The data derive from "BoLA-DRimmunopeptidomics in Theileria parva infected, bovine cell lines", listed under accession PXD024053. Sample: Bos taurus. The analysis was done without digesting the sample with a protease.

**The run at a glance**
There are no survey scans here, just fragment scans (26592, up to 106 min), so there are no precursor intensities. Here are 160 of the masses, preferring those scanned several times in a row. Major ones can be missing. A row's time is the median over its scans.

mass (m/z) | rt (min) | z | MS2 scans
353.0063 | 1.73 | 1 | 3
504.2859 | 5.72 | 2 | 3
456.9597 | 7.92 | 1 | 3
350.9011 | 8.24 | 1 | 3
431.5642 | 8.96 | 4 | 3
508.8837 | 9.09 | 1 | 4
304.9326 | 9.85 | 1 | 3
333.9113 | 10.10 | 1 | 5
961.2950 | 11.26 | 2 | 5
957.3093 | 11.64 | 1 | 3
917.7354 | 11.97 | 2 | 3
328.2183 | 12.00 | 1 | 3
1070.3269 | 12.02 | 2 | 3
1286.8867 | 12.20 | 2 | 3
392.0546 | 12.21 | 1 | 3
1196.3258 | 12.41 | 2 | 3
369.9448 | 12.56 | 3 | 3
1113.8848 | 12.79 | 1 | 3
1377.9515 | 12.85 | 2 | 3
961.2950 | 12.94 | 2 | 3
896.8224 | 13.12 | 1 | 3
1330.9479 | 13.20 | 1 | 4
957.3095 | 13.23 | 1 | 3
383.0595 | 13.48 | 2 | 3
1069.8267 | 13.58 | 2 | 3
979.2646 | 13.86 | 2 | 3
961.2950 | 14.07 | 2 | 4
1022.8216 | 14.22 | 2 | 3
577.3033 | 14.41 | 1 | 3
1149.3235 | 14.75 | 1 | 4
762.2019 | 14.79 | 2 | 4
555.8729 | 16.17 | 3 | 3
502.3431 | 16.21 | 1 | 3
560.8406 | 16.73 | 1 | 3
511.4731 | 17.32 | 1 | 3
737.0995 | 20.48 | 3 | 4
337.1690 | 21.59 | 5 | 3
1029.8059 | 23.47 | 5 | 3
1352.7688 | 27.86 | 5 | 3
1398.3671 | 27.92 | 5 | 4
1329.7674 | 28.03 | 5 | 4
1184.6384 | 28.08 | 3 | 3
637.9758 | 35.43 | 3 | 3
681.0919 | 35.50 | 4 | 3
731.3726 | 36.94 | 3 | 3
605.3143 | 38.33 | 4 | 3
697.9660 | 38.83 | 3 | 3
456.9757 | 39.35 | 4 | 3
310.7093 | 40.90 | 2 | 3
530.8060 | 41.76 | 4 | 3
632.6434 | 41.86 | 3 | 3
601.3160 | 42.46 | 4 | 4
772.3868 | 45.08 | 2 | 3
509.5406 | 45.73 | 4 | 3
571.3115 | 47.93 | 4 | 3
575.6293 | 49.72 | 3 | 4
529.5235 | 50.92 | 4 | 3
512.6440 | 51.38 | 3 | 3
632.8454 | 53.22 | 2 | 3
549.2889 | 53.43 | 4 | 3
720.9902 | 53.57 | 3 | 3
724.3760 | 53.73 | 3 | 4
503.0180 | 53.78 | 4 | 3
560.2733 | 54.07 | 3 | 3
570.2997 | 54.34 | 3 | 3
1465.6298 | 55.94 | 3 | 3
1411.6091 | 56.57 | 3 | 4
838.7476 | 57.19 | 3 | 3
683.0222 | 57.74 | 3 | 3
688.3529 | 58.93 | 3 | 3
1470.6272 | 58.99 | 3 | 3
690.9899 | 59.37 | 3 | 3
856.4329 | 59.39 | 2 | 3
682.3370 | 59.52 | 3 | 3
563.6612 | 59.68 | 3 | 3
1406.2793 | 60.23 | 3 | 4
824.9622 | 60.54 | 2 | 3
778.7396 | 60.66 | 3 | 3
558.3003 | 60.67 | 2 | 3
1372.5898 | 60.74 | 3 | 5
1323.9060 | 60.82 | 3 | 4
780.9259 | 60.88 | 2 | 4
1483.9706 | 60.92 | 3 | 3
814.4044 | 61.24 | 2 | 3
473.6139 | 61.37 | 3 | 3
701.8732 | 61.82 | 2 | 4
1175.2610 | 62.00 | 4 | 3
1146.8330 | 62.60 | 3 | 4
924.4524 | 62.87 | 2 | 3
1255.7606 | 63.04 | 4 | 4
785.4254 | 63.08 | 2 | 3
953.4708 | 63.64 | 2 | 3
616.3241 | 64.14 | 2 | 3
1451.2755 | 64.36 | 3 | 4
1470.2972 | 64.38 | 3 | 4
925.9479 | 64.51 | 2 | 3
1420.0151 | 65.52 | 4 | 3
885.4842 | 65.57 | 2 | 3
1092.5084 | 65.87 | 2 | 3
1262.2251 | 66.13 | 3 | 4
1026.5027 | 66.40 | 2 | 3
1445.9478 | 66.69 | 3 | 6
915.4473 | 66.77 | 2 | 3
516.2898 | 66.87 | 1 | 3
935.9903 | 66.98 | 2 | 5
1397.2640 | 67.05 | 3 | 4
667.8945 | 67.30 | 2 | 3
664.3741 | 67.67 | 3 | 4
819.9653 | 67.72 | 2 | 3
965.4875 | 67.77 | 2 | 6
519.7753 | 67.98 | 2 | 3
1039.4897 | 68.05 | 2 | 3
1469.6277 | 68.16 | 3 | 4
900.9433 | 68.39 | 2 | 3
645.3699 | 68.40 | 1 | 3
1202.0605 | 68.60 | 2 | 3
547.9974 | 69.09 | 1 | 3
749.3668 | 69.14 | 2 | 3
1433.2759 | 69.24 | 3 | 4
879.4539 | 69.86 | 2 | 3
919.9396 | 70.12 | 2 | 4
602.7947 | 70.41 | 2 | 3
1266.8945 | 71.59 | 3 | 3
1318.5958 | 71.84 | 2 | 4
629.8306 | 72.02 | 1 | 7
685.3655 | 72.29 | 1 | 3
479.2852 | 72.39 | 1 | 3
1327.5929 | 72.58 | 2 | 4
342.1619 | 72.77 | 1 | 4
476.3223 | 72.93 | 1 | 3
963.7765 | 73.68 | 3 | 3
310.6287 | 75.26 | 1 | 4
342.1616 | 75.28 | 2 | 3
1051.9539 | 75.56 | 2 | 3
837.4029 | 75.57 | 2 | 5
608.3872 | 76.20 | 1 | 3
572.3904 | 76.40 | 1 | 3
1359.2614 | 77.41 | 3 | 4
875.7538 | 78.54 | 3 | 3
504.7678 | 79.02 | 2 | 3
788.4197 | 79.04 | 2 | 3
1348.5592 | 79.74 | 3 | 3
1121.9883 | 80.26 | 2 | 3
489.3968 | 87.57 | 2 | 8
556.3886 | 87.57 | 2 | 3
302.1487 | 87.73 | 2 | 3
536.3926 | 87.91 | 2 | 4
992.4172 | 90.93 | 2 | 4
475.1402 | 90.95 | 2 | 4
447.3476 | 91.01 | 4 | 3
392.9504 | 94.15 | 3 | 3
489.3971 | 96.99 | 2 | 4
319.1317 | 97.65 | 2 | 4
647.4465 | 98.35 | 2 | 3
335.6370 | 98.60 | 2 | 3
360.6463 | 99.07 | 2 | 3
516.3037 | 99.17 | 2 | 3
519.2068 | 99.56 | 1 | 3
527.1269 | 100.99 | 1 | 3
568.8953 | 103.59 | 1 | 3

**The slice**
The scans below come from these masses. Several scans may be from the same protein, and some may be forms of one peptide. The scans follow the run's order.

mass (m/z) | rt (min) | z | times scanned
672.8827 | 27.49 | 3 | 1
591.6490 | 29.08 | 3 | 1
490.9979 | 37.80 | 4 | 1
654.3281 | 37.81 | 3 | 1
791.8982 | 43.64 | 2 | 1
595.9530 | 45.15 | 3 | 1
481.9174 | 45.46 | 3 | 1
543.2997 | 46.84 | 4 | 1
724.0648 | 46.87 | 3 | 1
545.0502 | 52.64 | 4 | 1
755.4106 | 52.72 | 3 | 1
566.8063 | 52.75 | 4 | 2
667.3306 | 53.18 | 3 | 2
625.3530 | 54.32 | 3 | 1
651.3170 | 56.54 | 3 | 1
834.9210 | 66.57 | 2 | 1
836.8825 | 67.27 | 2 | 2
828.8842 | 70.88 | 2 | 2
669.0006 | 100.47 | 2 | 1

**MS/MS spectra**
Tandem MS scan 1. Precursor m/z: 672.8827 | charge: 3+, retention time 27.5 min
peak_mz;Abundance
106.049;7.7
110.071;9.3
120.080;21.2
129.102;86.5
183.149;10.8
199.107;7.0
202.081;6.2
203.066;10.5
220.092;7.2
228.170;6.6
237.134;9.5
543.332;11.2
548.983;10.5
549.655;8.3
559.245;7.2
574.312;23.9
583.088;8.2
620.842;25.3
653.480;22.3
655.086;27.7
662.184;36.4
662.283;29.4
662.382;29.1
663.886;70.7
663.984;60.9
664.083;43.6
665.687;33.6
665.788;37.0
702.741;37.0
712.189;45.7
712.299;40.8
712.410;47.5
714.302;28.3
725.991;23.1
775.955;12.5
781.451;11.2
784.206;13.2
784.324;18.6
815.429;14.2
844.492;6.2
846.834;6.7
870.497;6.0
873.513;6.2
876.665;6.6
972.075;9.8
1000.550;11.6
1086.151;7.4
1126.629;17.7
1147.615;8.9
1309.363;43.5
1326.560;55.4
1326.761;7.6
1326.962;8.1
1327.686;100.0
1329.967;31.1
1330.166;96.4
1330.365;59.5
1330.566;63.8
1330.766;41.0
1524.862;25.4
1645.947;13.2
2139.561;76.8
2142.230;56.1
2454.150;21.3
Plausible peptides: unknown

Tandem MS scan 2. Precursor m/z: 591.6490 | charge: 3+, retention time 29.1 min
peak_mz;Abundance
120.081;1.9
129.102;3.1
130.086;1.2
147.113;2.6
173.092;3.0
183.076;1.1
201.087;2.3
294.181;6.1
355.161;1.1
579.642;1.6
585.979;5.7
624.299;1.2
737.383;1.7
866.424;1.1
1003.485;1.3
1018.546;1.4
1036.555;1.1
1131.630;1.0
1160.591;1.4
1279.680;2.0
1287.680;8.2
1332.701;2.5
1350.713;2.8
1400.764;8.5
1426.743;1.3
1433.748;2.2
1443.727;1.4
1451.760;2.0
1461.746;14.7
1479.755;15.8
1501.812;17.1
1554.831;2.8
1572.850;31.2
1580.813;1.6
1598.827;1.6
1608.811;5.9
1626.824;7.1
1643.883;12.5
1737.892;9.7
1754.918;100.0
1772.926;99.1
Plausible peptides: {"EAATIKRHEISNEFK": "99%"}
From: Transmembrane channel-like protein (TMC8, E1BA71)
Ion assignments: 1772.926 precursor, 1572.850 y13, 1501.812 y12, 1479.755 b13, 1461.746 b13-H2O, 1643.883 y14, 1400.764 y11, 1287.680 y10, 1626.824 b14, 294.181 y2, 1608.811 b14-H2O, 129.102 y1-H2O, 173.092 a2, 1554.831 y13-H2O, 1350.713 b12, 147.113 y1, 1332.701 b12-H2O, 201.087 b2, 1451.760 a13, 120.081 imm F, 737.383 y6, 1598.827 a14, 1018.546 b9-H2O, 1003.485 y8, 624.299 y5, 130.086 y1-NH3, 1036.555 b9, 183.076 b2-H2O, 866.424 y7, 355.161 b4-H2O, 1131.630 b10-H2O

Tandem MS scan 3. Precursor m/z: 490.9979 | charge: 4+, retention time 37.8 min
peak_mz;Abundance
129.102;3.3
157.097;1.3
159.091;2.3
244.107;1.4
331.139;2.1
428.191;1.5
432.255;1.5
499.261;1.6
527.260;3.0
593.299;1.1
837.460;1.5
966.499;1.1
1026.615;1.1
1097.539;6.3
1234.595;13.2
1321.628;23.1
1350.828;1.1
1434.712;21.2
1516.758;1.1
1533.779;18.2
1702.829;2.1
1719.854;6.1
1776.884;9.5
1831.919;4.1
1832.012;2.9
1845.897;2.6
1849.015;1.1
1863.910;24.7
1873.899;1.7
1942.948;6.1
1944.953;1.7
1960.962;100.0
Plausible peptides: {"PSGWVLSHMENYKKRE": "99%"}
From: Cytochrome c oxidase subunit 8A, mitochondrial (COX8A, P14622)
Ion assignments: 1960.962 precursor, 1863.910 y15, 1321.628 y10, 1434.712 y11, 1533.779 y12, 1234.595 y9, 1776.884 y14, 1097.539 y8, 1719.854 y13, 527.260 b5, 1845.897 y15-H2O, 159.091 imm W, 1702.829 y13-NH3, 331.139 int. SGW, 499.261 a5, 428.191 b4, 432.255 y3, 837.460 y6, 244.107 int. GW, 157.097 a2, 1516.758 y12-NH3, 966.499 y7

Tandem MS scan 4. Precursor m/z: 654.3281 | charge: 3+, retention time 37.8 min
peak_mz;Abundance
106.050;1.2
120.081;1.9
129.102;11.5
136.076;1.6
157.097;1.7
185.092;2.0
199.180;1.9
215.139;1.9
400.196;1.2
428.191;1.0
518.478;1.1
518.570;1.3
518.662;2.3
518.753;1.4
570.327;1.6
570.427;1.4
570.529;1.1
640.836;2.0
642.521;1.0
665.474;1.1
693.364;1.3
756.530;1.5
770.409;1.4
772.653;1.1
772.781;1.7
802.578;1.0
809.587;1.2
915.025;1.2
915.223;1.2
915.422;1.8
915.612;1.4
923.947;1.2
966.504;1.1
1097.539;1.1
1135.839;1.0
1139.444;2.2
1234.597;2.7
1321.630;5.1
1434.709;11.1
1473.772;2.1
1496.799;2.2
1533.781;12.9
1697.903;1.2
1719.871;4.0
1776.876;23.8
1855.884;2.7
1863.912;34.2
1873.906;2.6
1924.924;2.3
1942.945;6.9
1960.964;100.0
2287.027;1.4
The same neutral mass as scan 3, in a different charge state and at about the same time. The peaks in common include scan 3's y8, y9, y10, y11, y12, y13, y14 and y15.
Plausible peptides: {"PSGWVLSHMENYKKRE": "99%"}
From: Cytochrome c oxidase subunit 8A, mitochondrial (COX8A, P14622)
Ion assignments: 1960.964 precursor, 1863.912 y15, 1776.876 y14, 1533.781 y12, 1434.709 y11, 1321.630 y10, 1719.871 y13, 1234.597 y9, 185.092 b2, 157.097 a2, 136.076 imm Y, 923.947 y15-NH3(2+), 400.196 a4, 966.504 y7, 1097.539 y8, 428.191 b4

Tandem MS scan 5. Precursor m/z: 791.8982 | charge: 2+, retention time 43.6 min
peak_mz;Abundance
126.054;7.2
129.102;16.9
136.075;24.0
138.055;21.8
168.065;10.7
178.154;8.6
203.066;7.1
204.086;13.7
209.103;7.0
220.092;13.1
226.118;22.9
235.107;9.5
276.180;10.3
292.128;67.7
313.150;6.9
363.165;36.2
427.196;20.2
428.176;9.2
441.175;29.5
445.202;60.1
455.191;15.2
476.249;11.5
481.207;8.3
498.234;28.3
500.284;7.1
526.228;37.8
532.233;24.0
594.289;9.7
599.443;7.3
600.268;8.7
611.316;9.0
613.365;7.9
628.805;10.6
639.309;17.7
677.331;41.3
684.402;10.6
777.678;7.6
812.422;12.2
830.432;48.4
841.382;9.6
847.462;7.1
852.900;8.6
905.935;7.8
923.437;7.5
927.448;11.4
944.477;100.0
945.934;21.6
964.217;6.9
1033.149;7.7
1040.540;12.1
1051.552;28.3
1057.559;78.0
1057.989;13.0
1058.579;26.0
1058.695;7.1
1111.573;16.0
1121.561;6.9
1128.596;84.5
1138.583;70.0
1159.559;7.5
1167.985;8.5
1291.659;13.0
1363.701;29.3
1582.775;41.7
Plausible peptides: {"YGAYAINGKISPQSN": "99%"}
From: Methyltransferase-like 26 (METTL26, Q32KX8)
Ion assignments: 944.477 y9, 1128.596 y11, 1057.559 y10, 1138.583 b11, 292.128 b3, 445.202 y4, 830.432 y8, 1582.775 precursor, 526.228 b5, 363.165 int. GAYA, 1363.701 b13, 498.234 a5, 1051.552 b10, 136.075 imm Y, 532.233 y5, 226.118 int. PQ, 427.196 y4-H2O, 639.309 b6, 1111.573 y11-NH3, 455.191 b4, 220.092 y2, 1291.659 y12, 812.422 y8-H2O, 1040.540 y10-NH3, 927.448 y9-NH3, 235.107 int. AY, 428.176 y4-NH3, 611.316 a6, 203.066 y2-NH3, 313.150 int. SPQ, 1121.561 b11-NH3

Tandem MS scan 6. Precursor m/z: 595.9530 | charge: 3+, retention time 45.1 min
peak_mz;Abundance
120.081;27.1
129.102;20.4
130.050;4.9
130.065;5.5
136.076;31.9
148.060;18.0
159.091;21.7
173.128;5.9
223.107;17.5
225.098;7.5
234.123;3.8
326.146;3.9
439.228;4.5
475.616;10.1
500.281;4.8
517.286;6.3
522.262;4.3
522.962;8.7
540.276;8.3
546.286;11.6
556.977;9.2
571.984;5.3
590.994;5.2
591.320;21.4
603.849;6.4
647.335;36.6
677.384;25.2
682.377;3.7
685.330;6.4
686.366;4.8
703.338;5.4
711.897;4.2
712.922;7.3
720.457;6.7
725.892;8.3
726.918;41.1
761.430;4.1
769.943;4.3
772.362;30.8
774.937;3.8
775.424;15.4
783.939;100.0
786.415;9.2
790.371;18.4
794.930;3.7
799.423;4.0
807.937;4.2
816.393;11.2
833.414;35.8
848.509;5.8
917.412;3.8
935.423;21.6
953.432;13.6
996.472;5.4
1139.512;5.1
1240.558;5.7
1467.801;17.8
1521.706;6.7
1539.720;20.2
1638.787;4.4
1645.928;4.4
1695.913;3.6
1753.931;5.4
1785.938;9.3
Plausible peptides: {"SHTLTYSYWTKNGVE": "99%"}
From: Neuroplastin (NPTN, A0A3Q1LL79)
Ion assignments: 647.335 y6, 833.414 y7, 136.076 imm Y, 772.362 b7-H2O, 159.091 imm W, 935.423 b8-H2O, 1539.720 b13, 790.371 b7, 148.060 y1, 953.432 b8, 546.286 y5, 816.393 y7-NH3, 540.276 b5, 225.098 b2, 1521.706 b13-H2O, 685.330 b6-H2O, 1240.558 b10, 703.338 b6, 996.472 y8, 1139.512 b9, 130.050 y1-H2O, 439.228 b4, 1638.787 b14, 522.262 b5-H2O, 326.146 b3

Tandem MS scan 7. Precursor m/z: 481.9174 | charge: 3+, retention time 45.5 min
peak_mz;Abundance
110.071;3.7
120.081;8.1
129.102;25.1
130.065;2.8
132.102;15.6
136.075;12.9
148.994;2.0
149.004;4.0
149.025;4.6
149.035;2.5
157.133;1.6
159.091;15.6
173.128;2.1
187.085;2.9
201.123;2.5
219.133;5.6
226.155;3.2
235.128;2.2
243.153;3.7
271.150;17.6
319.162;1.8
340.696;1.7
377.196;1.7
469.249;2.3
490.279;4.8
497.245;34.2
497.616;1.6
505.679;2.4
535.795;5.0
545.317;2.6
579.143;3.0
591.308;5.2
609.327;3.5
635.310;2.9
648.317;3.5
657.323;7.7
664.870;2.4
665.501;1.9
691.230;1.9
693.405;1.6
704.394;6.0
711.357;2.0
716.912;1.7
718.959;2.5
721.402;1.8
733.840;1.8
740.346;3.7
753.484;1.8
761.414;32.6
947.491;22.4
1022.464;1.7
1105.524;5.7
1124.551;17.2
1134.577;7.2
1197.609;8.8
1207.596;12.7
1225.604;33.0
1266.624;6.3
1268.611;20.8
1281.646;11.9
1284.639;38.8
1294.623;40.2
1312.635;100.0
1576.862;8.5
Plausible peptides: {"RNPEWGLRDTSL": "99%"}
From: Methyltransferase-like 26 (METTL26, Q32KX8)
Ion assignments: 1312.635 b11, 1294.623 b11-H2O, 1284.639 a11, 497.245 b4, 1225.604 b10, 761.414 y7, 947.491 y8, 271.150 b2, 1124.551 b9, 132.102 y1, 159.091 imm W, 1207.596 b10-H2O, 1197.609 a10, 704.394 y6, 219.133 y2, 591.308 y5, 243.153 a2, 740.346 b6, 635.310 y11-H2O(2+), 201.123 y2-H2O, 469.249 a4

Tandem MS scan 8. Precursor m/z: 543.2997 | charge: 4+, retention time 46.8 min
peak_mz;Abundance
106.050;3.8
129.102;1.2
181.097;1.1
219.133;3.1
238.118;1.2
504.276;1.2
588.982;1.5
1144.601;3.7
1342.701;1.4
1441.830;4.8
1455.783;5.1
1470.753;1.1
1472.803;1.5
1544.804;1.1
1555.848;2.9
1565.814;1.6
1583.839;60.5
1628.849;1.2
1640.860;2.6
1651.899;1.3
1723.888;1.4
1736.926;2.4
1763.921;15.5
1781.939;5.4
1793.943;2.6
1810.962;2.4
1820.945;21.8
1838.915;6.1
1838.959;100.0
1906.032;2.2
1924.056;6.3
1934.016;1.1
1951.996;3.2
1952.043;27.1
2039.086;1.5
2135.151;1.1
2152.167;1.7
Plausible peptides: {"IYFRNQKGHPTLQPTGLLS": "99%"}
From: Ig-like domain-containing protein (BOLA-DRB3, F1MJU5)
Ion assignments: 1838.959 b16, 1583.839 b13, 1952.043 b17, 1820.945 b16-H2O, 1763.921 b15-H2O, 1924.056 a17, 1781.939 b15, 1455.783 b12, 106.050 y1, 1144.601 b9, 219.133 y2, 1555.848 a13, 1810.962 a16, 2039.086 y18-H2O, 1342.701 b11, 504.276 b8(2+)

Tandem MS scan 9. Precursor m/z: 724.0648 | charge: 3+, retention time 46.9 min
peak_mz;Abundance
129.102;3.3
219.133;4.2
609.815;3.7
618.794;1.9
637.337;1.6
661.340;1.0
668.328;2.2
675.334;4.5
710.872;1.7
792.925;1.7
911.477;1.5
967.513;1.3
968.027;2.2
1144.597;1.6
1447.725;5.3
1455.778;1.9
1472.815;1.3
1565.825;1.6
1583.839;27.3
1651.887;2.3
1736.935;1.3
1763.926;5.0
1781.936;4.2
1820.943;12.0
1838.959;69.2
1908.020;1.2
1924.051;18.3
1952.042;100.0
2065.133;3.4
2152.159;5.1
Same neutral mass as scan 8, in a different charge state and at about the same time. Recurring here: that scan's b9, b12, b13, b15, b16, b17 and y2.
Plausible peptides: {"IYFRNQKGHPTLQPTGLLS": "90%"}
From: Ig-like domain-containing protein (BOLA-DRB3, F1MJU5)
Ion assignments: 1952.042 b17, 1838.959 b16, 1583.839 b13, 1924.051 a17, 1820.943 b16-H2O, 1763.926 b15-H2O, 1781.936 b15, 219.133 y2, 2065.133 b18, 1455.778 b12, 1144.597 b9, 1565.825 b13-H2O, 911.477 b16-NH3(2+), 967.513 b17-H2O(2+)

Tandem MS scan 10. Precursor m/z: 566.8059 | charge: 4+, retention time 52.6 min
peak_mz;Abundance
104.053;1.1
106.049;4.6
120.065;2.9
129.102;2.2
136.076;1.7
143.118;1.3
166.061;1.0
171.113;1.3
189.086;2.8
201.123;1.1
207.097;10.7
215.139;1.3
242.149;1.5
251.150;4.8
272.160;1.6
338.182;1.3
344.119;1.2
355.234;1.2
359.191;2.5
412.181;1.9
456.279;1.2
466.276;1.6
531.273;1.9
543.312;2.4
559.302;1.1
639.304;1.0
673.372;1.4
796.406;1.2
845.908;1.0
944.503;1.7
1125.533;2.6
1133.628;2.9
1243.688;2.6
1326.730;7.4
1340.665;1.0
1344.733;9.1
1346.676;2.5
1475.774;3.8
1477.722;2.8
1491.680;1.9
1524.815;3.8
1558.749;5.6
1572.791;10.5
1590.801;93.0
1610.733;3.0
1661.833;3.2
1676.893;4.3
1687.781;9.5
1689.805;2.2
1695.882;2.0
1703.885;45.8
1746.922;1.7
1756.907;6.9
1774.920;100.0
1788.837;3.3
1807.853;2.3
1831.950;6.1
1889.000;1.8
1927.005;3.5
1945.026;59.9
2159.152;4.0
Plausible peptides: {"IHSKPPREQLGTMDIAIGLTS": "99%"}
From: Cytochrome c oxidase subunit 8A, mitochondrial (COX8A, P14622)
Ion assignments: 1774.920 b16, 1590.801 b14, 1945.026 b18, 1703.885 b15, 207.097 y2, 1572.791 b14-H2O, 1344.733 b12, 1326.730 b12-H2O, 1756.907 b16-H2O, 251.150 b2, 106.049 y1, 2159.152 b20, 1475.774 b13, 189.086 y2-H2O, 1243.688 b11, 359.191 y4-H2O, 543.312 y6-H2O, 1746.922 a16, 944.503 b17(2+), 466.276 b4, 272.160 int. LGT, 242.149 int. QL, 338.182 b3, 143.118 int. LG-CO, 171.113 int. LG, 215.139 int. LT, 355.234 int. IAIG, 104.053 imm M

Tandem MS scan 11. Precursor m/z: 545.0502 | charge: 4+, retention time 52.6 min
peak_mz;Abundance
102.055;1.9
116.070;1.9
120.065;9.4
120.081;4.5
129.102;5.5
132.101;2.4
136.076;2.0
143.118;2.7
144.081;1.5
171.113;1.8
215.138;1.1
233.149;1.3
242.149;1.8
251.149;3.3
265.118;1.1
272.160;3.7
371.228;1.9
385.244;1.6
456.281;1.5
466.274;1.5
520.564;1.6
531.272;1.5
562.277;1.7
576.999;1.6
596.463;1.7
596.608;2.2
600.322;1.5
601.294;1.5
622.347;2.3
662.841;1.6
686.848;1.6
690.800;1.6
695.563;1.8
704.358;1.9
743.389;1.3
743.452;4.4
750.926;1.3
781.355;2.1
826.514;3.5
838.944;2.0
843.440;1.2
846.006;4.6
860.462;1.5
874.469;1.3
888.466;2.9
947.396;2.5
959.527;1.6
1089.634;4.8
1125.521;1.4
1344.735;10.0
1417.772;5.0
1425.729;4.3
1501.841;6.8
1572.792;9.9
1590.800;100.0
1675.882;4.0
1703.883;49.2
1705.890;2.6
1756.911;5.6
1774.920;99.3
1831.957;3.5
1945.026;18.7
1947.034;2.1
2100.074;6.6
Relative to scan 10, this peptide measures about 87.02 Da lighter. Recurring here: that scan's b2, b4, b12, b14, b15, b16 and b18.
Plausible peptides: {"IHSKPPREQLGTMDIAIGLT": "90%"}
From: Cytochrome c oxidase subunit 8A, mitochondrial (COX8A, P14622)
Ion assignments: 1590.800 b14, 1774.920 b16, 1703.883 b15, 1945.026 b18, 1344.735 b12, 1572.792 b14-H2O, 120.065 y1, 1756.911 b16-H2O, 1675.882 a15, 272.160 y3-H2O, 251.149 b2, 143.118 int. LG-CO, 622.347 b11(2+), 102.055 y1-H2O, 171.113 int. LG, 242.149 int. QL, 385.244 y4-H2O, 456.281 y5-H2O, 466.274 b4, 233.149 y2, 843.440 b15-H2O(2+), 215.138 y2-H2O

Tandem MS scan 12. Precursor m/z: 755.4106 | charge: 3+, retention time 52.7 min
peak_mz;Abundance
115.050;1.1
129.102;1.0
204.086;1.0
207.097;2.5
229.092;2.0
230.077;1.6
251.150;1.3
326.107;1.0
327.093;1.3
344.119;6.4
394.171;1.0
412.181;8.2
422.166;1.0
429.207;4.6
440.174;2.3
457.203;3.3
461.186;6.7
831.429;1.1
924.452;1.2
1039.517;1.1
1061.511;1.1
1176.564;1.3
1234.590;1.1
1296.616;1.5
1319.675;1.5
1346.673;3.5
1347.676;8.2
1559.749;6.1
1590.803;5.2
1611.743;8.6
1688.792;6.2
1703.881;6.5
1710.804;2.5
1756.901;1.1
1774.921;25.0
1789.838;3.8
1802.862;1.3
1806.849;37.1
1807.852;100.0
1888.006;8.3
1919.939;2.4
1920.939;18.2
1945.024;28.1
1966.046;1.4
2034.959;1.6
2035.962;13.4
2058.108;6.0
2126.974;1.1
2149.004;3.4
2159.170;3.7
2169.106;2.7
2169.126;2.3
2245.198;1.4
The same neutral mass as scan 10, in a different charge state and at about the same time. Recurring here: that scan's b2, b14, b15, b16, b18, b20 and y2.
Plausible peptides: {"IHSKPPREQLGTMDIAIGLTS": "90%"}
From: Cytochrome c oxidase subunit 8A, mitochondrial (COX8A, P14622)
Ion assignments: 1945.024 b18, 1774.921 b16, 1888.006 b17, 1703.881 b15, 2058.108 b19, 1590.803 b14, 2159.170 b20, 207.097 y2, 1319.675 y13, 251.150 b2, 1756.901 b16-H2O
Likely interfering peptide: GGNDLPVWEYAHRHGIPDET, 3+, precursor 755.02. Ions: 115.050 b2, 229.092 b3, 344.119 b4, 457.203 b5, 461.186 y4, 924.452 y8, 1061.511 y9, 1802.862 b16, 1806.849 y15, 1919.939 y16, 2034.959 y17, 2149.004 y18

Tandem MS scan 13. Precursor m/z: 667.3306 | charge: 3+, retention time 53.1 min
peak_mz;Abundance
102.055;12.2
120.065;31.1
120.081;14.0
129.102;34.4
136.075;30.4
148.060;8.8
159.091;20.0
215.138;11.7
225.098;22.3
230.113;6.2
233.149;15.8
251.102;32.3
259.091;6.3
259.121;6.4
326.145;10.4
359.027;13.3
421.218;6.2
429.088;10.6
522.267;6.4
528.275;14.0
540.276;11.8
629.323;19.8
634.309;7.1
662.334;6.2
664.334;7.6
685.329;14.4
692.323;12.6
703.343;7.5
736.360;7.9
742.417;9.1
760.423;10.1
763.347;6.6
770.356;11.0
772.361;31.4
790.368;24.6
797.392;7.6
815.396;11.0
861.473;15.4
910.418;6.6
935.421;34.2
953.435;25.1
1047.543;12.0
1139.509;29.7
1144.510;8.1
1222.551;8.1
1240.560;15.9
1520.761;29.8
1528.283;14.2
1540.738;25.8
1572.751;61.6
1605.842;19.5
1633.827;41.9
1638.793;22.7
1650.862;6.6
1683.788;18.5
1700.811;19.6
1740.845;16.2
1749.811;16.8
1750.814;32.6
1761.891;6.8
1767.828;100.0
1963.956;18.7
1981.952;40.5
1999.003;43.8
Relative to scan 6, the neutral mass is about 214.13 Da heavier. Recurring here: scan 6's b3, b5, b6, b7, b8, b9, b10 and b14. Shifted by that mass: that scan's y5 to 760.423 (y7 here), y6 to 861.473 (y8 here), y7 to 1047.543 (y9 here).
Plausible peptides: {"SHTLTYSYWTKNGVELT": "99%"}
From: Neuroplastin (NPTN, A0A3Q1LL79)
Ion assignments: 1767.828 b15, 935.421 b8-H2O, 1750.814 b15-NH3, 251.102 int. YS, 772.361 b7-H2O, 120.065 y1, 136.075 imm Y, 1139.509 b9, 953.435 b8, 790.368 b7, 1638.793 b14, 225.098 b2, 159.091 imm W, 1749.811 b15-H2O, 1240.560 b10, 233.149 y2, 861.473 y8, 685.329 b6-H2O, 102.055 y1-H2O, 1047.543 y9, 540.276 b5, 215.138 y2-H2O, 770.356 b13(2+), 326.145 b3, 760.423 y7, 1222.551 b10-H2O, 703.343 b6, 522.267 b5-H2O, 421.218 b4-H2O

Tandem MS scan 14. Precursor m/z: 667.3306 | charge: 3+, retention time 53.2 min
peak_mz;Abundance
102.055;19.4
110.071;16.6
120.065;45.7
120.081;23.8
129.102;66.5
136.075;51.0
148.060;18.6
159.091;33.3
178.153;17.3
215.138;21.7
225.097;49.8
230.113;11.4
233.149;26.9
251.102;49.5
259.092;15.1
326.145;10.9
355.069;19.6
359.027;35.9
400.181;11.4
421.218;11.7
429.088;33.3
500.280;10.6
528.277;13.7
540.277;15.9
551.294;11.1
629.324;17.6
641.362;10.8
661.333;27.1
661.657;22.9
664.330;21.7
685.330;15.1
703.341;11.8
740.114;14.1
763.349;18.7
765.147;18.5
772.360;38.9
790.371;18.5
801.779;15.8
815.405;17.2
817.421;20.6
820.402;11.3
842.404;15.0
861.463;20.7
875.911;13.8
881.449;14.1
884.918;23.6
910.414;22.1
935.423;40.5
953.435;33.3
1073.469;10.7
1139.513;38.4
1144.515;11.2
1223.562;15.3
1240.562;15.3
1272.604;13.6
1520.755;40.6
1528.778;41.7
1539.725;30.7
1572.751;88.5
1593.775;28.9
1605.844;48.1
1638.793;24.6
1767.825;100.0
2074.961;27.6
Same precursor as scan 13 and at about the same time. Recurring here: scan 13's b8, b9, b10, b14, b15, y1, y2 and y8.
Plausible peptides: {"SHTLTYSYWTKNGVELT": "99%"}
From: Neuroplastin (NPTN, A0A3Q1LL79)
Ion assignments: 1767.825 b15, 136.075 imm Y, 225.097 b2, 251.102 int. YS, 120.065 y1, 935.423 b8-H2O, 772.360 b7-H2O, 1139.513 b9, 953.435 b8, 159.091 imm W, 1539.725 b13, 233.149 y2, 1638.793 b14, 661.657 precursor-NH3(3+), 215.138 y2-H2O, 861.463 y8, 102.055 y1-H2O, 790.371 b7, 110.071 imm H, 540.277 b5, 1240.562 b10, 685.330 b6-H2O, 875.911 b15-NH3(2+), 703.341 b6, 421.218 b4-H2O, 400.181 int. NGVE, 326.145 b3

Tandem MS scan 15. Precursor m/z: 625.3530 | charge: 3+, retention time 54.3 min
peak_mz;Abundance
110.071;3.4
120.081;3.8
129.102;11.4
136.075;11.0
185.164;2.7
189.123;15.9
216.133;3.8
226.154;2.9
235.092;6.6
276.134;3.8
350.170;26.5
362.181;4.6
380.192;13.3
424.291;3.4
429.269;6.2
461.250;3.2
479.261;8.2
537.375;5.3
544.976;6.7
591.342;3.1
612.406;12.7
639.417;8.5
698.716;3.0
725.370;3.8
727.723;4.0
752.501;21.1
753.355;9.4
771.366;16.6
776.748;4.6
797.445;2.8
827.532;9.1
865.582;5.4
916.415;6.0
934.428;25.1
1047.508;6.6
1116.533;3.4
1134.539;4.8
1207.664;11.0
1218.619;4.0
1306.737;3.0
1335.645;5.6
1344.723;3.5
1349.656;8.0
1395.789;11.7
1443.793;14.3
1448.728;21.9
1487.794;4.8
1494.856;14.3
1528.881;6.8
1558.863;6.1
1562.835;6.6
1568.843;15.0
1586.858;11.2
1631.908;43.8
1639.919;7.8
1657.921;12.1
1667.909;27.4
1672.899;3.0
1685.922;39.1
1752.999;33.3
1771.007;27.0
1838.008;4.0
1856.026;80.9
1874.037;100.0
Plausible peptides: {"ELHVYEYLSKPKVVIG": "99%"}
From: SLAM family member 7 (SLAMF7, F1MIE5)
Ion assignments: 1874.037 precursor, 1631.908 y14, 1685.922 b14, 1667.909 b14-H2O, 934.428 b7, 771.366 b6, 189.123 y2, 1568.843 b13-H2O, 1494.856 y13, 380.192 b3, 612.406 y6, 1657.921 a14, 1395.789 y12, 1586.858 b13, 136.075 imm Y, 753.355 b6-H2O, 827.532 y8, 479.261 b4, 1047.508 b8, 1558.863 a13, 916.415 b7-H2O, 537.375 int. PKVVI, 1134.539 b9, 1487.794 b12, 362.181 b3-H2O, 424.291 int. PKVV, 110.071 imm H, 1116.533 b9-H2O, 461.250 b4-H2O

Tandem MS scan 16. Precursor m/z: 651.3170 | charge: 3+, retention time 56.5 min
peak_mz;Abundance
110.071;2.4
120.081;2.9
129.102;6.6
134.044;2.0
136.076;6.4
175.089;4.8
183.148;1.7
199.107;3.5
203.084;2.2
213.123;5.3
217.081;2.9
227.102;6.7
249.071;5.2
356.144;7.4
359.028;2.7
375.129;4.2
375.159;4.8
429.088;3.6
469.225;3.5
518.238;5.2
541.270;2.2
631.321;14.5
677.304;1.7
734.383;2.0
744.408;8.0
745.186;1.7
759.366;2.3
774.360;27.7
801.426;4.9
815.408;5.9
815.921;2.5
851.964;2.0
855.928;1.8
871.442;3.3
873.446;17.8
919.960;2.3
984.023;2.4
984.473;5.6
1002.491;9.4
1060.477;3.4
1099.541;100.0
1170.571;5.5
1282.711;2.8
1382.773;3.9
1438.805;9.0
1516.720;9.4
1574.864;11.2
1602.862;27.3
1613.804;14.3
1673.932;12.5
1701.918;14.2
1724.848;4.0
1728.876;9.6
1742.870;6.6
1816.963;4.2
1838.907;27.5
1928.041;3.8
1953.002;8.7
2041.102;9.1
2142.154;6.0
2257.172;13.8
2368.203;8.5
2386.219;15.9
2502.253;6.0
Plausible peptides: no confident match

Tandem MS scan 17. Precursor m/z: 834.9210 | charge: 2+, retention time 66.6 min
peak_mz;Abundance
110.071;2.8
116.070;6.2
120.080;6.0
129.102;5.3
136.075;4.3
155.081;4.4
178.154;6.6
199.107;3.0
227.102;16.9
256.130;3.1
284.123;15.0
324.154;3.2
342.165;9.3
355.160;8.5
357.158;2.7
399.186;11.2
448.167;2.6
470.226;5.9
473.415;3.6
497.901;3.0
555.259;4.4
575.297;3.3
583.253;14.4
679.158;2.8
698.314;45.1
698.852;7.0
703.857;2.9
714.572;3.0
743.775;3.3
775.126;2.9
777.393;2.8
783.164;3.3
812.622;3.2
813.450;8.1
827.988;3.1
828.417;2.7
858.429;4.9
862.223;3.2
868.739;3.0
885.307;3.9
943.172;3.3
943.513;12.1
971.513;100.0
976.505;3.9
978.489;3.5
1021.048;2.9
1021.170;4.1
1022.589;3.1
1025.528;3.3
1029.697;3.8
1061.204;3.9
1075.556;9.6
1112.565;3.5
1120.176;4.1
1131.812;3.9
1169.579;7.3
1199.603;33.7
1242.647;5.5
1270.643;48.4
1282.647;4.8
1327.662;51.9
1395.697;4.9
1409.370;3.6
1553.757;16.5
Plausible peptides: {"PGVGGPPDAPGSPLAGPEP": "90%"}
From: Growth arrest specific 2 like 1 (GAS2L1, F1MVK6)
Ion assignments: 1327.662 b16, 1270.643 b15, 1199.603 b14, 227.102 y2-H2O, 1553.757 b18, 284.123 int. PDA, 399.186 y4, 342.165 y3, 355.160 int. AGPE, 116.070 y1, 470.226 y5, 1242.647 a15, 155.081 b2, 324.154 y3-H2O

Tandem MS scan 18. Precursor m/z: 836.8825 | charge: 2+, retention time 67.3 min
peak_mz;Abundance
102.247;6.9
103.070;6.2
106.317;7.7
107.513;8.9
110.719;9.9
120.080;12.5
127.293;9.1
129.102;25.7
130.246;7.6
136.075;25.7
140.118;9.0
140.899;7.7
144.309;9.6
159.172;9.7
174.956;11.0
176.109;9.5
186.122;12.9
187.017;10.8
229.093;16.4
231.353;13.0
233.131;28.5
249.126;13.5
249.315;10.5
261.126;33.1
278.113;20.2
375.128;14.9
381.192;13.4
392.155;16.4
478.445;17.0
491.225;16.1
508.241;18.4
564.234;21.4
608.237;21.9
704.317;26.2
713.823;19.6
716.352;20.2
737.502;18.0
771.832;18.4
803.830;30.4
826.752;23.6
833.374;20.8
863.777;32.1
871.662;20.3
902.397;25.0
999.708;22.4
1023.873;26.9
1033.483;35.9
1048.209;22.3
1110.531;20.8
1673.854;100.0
Plausible peptides: {"M(+15.99)LSDTPTASIYNNVM": "90%"}
From: SLAM family member 7 (SLAMF7, F1MIE5)
Ion assignments: 1033.483 b10, 261.126 b2, 233.131 a2, 136.075 imm Y, 902.397 b9-H2O, 564.234 b5, 833.374 b8, 392.155 int. YNN, 491.225 int. YNNV, 249.126 y2

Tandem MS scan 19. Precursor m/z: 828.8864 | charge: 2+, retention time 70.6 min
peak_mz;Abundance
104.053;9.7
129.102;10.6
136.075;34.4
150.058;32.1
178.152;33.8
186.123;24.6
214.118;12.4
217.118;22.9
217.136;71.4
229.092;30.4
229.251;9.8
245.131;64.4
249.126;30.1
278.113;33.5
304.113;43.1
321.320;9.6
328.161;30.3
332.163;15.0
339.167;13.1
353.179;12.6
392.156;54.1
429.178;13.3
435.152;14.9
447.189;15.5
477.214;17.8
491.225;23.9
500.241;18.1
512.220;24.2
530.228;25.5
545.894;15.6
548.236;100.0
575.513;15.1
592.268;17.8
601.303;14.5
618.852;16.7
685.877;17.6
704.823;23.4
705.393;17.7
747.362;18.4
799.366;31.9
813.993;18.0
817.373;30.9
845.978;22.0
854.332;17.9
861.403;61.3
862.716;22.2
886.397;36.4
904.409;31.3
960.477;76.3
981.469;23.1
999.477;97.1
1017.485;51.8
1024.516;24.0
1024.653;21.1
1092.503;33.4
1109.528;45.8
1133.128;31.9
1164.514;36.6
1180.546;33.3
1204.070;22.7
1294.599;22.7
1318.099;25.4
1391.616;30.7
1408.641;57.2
Against scan 18, this peptide measures about 15.99 Da lighter. Recurring here: that scan's y2. Moved by the same mass: that scan's b2 to 245.131, b5 to 548.236, b8 to 817.373, b10 to 1017.485.
Plausible peptides: {"MLSDTPTASIYNNVM": "99%"}
From: SLAM family member 7 (SLAMF7, F1MIE5)
Ion assignments: 548.236 b5, 999.477 b10-H2O, 217.136 a2, 245.131 b2, 1408.641 b13, 392.156 int. YNN, 1017.485 b10, 1109.528 y10, 304.113 int. SDT, 886.397 b9-H2O, 136.075 imm Y, 278.113 int. YN, 1092.503 y10-NH3, 1180.546 b11, 150.058 y1, 799.366 b8-H2O, 904.409 b9, 817.373 b8, 1391.616 b13-NH3, 229.092 int. NN, 328.161 int. NNV, 249.126 y2, 530.228 b5-H2O, 186.123 int. NV-CO, 491.225 int. YNNV, 1294.599 b12, 477.214 y4, 447.189 b4, 332.163 b3, 429.178 b4-H2O, 214.118 int. NV, 104.053 imm M

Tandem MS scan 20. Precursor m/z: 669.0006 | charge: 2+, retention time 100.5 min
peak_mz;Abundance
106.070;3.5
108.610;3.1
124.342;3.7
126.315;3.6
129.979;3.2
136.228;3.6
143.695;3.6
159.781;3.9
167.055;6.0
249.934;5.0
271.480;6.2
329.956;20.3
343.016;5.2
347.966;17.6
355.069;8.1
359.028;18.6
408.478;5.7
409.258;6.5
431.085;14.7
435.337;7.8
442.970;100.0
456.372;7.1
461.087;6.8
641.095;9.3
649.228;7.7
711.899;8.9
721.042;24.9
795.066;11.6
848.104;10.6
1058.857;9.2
Plausible peptides: no reliable match

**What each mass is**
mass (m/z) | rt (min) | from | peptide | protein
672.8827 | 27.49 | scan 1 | unassigned | -
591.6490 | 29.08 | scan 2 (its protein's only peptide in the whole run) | EAATIKRHEISNEFK | TMC8 (rests on one peptide)
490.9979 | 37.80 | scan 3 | PSGWVLSHMENYKKRE | COX8A
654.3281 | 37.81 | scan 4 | PSGWVLSHMENYKKRE | COX8A
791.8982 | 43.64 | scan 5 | YGAYAINGKISPQSN | METTL26
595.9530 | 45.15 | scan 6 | SHTLTYSYWTKNGVE | NPTN
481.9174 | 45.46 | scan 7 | RNPEWGLRDTSL | METTL26
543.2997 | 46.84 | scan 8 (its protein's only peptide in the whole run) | IYFRNQKGHPTLQPTGLLS | BOLA-DRB3 (rests on one peptide)
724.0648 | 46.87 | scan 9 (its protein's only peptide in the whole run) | IYFRNQKGHPTLQPTGLLS | BOLA-DRB3 (rests on one peptide)
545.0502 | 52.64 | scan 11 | IHSKPPREQLGTMDIAIGLT | COX8A
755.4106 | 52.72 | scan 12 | IHSKPPREQLGTMDIAIGLTS | COX8A
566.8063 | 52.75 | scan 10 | IHSKPPREQLGTMDIAIGLTS | COX8A
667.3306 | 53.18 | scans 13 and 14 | SHTLTYSYWTKNGVELT | NPTN
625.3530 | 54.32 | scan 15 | ELHVYEYLSKPKVVIG | SLAMF7
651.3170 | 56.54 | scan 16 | unassigned | -
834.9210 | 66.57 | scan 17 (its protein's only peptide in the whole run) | PGVGGPPDAPGSPLAGPEP | GAS2L1 (rests on one peptide)
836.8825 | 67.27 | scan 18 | M(+15.99)LSDTPTASIYNNVM | SLAMF7
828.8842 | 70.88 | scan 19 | MLSDTPTASIYNNVM | SLAMF7
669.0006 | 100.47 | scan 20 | unassigned | -

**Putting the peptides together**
- Scans 3, 4, 10, 11 and 12: 3 peptides of Cytochrome c oxidase subunit 8A, mitochondrial (COX8A, P14622). These scans cover residues 26-46 and 54-69 of its 69 residues.
- Scans 5 and 7: 2 peptides of Methyltransferase-like 26 (METTL26, Q32KX8). These scans cover residues 139-153 and 163-174 of its 204 residues.
- Scans 6, 13 and 14: 2 peptides of Neuroplastin (NPTN, A0A3Q1LL79). These scans cover residues 176-192 of its 398 residues.
- Scans 15, 18 and 19: 2 peptides of SLAM family member 7 (SLAMF7, F1MIE5). These scans cover residues 123-138 and 322-336 of its 336 residues.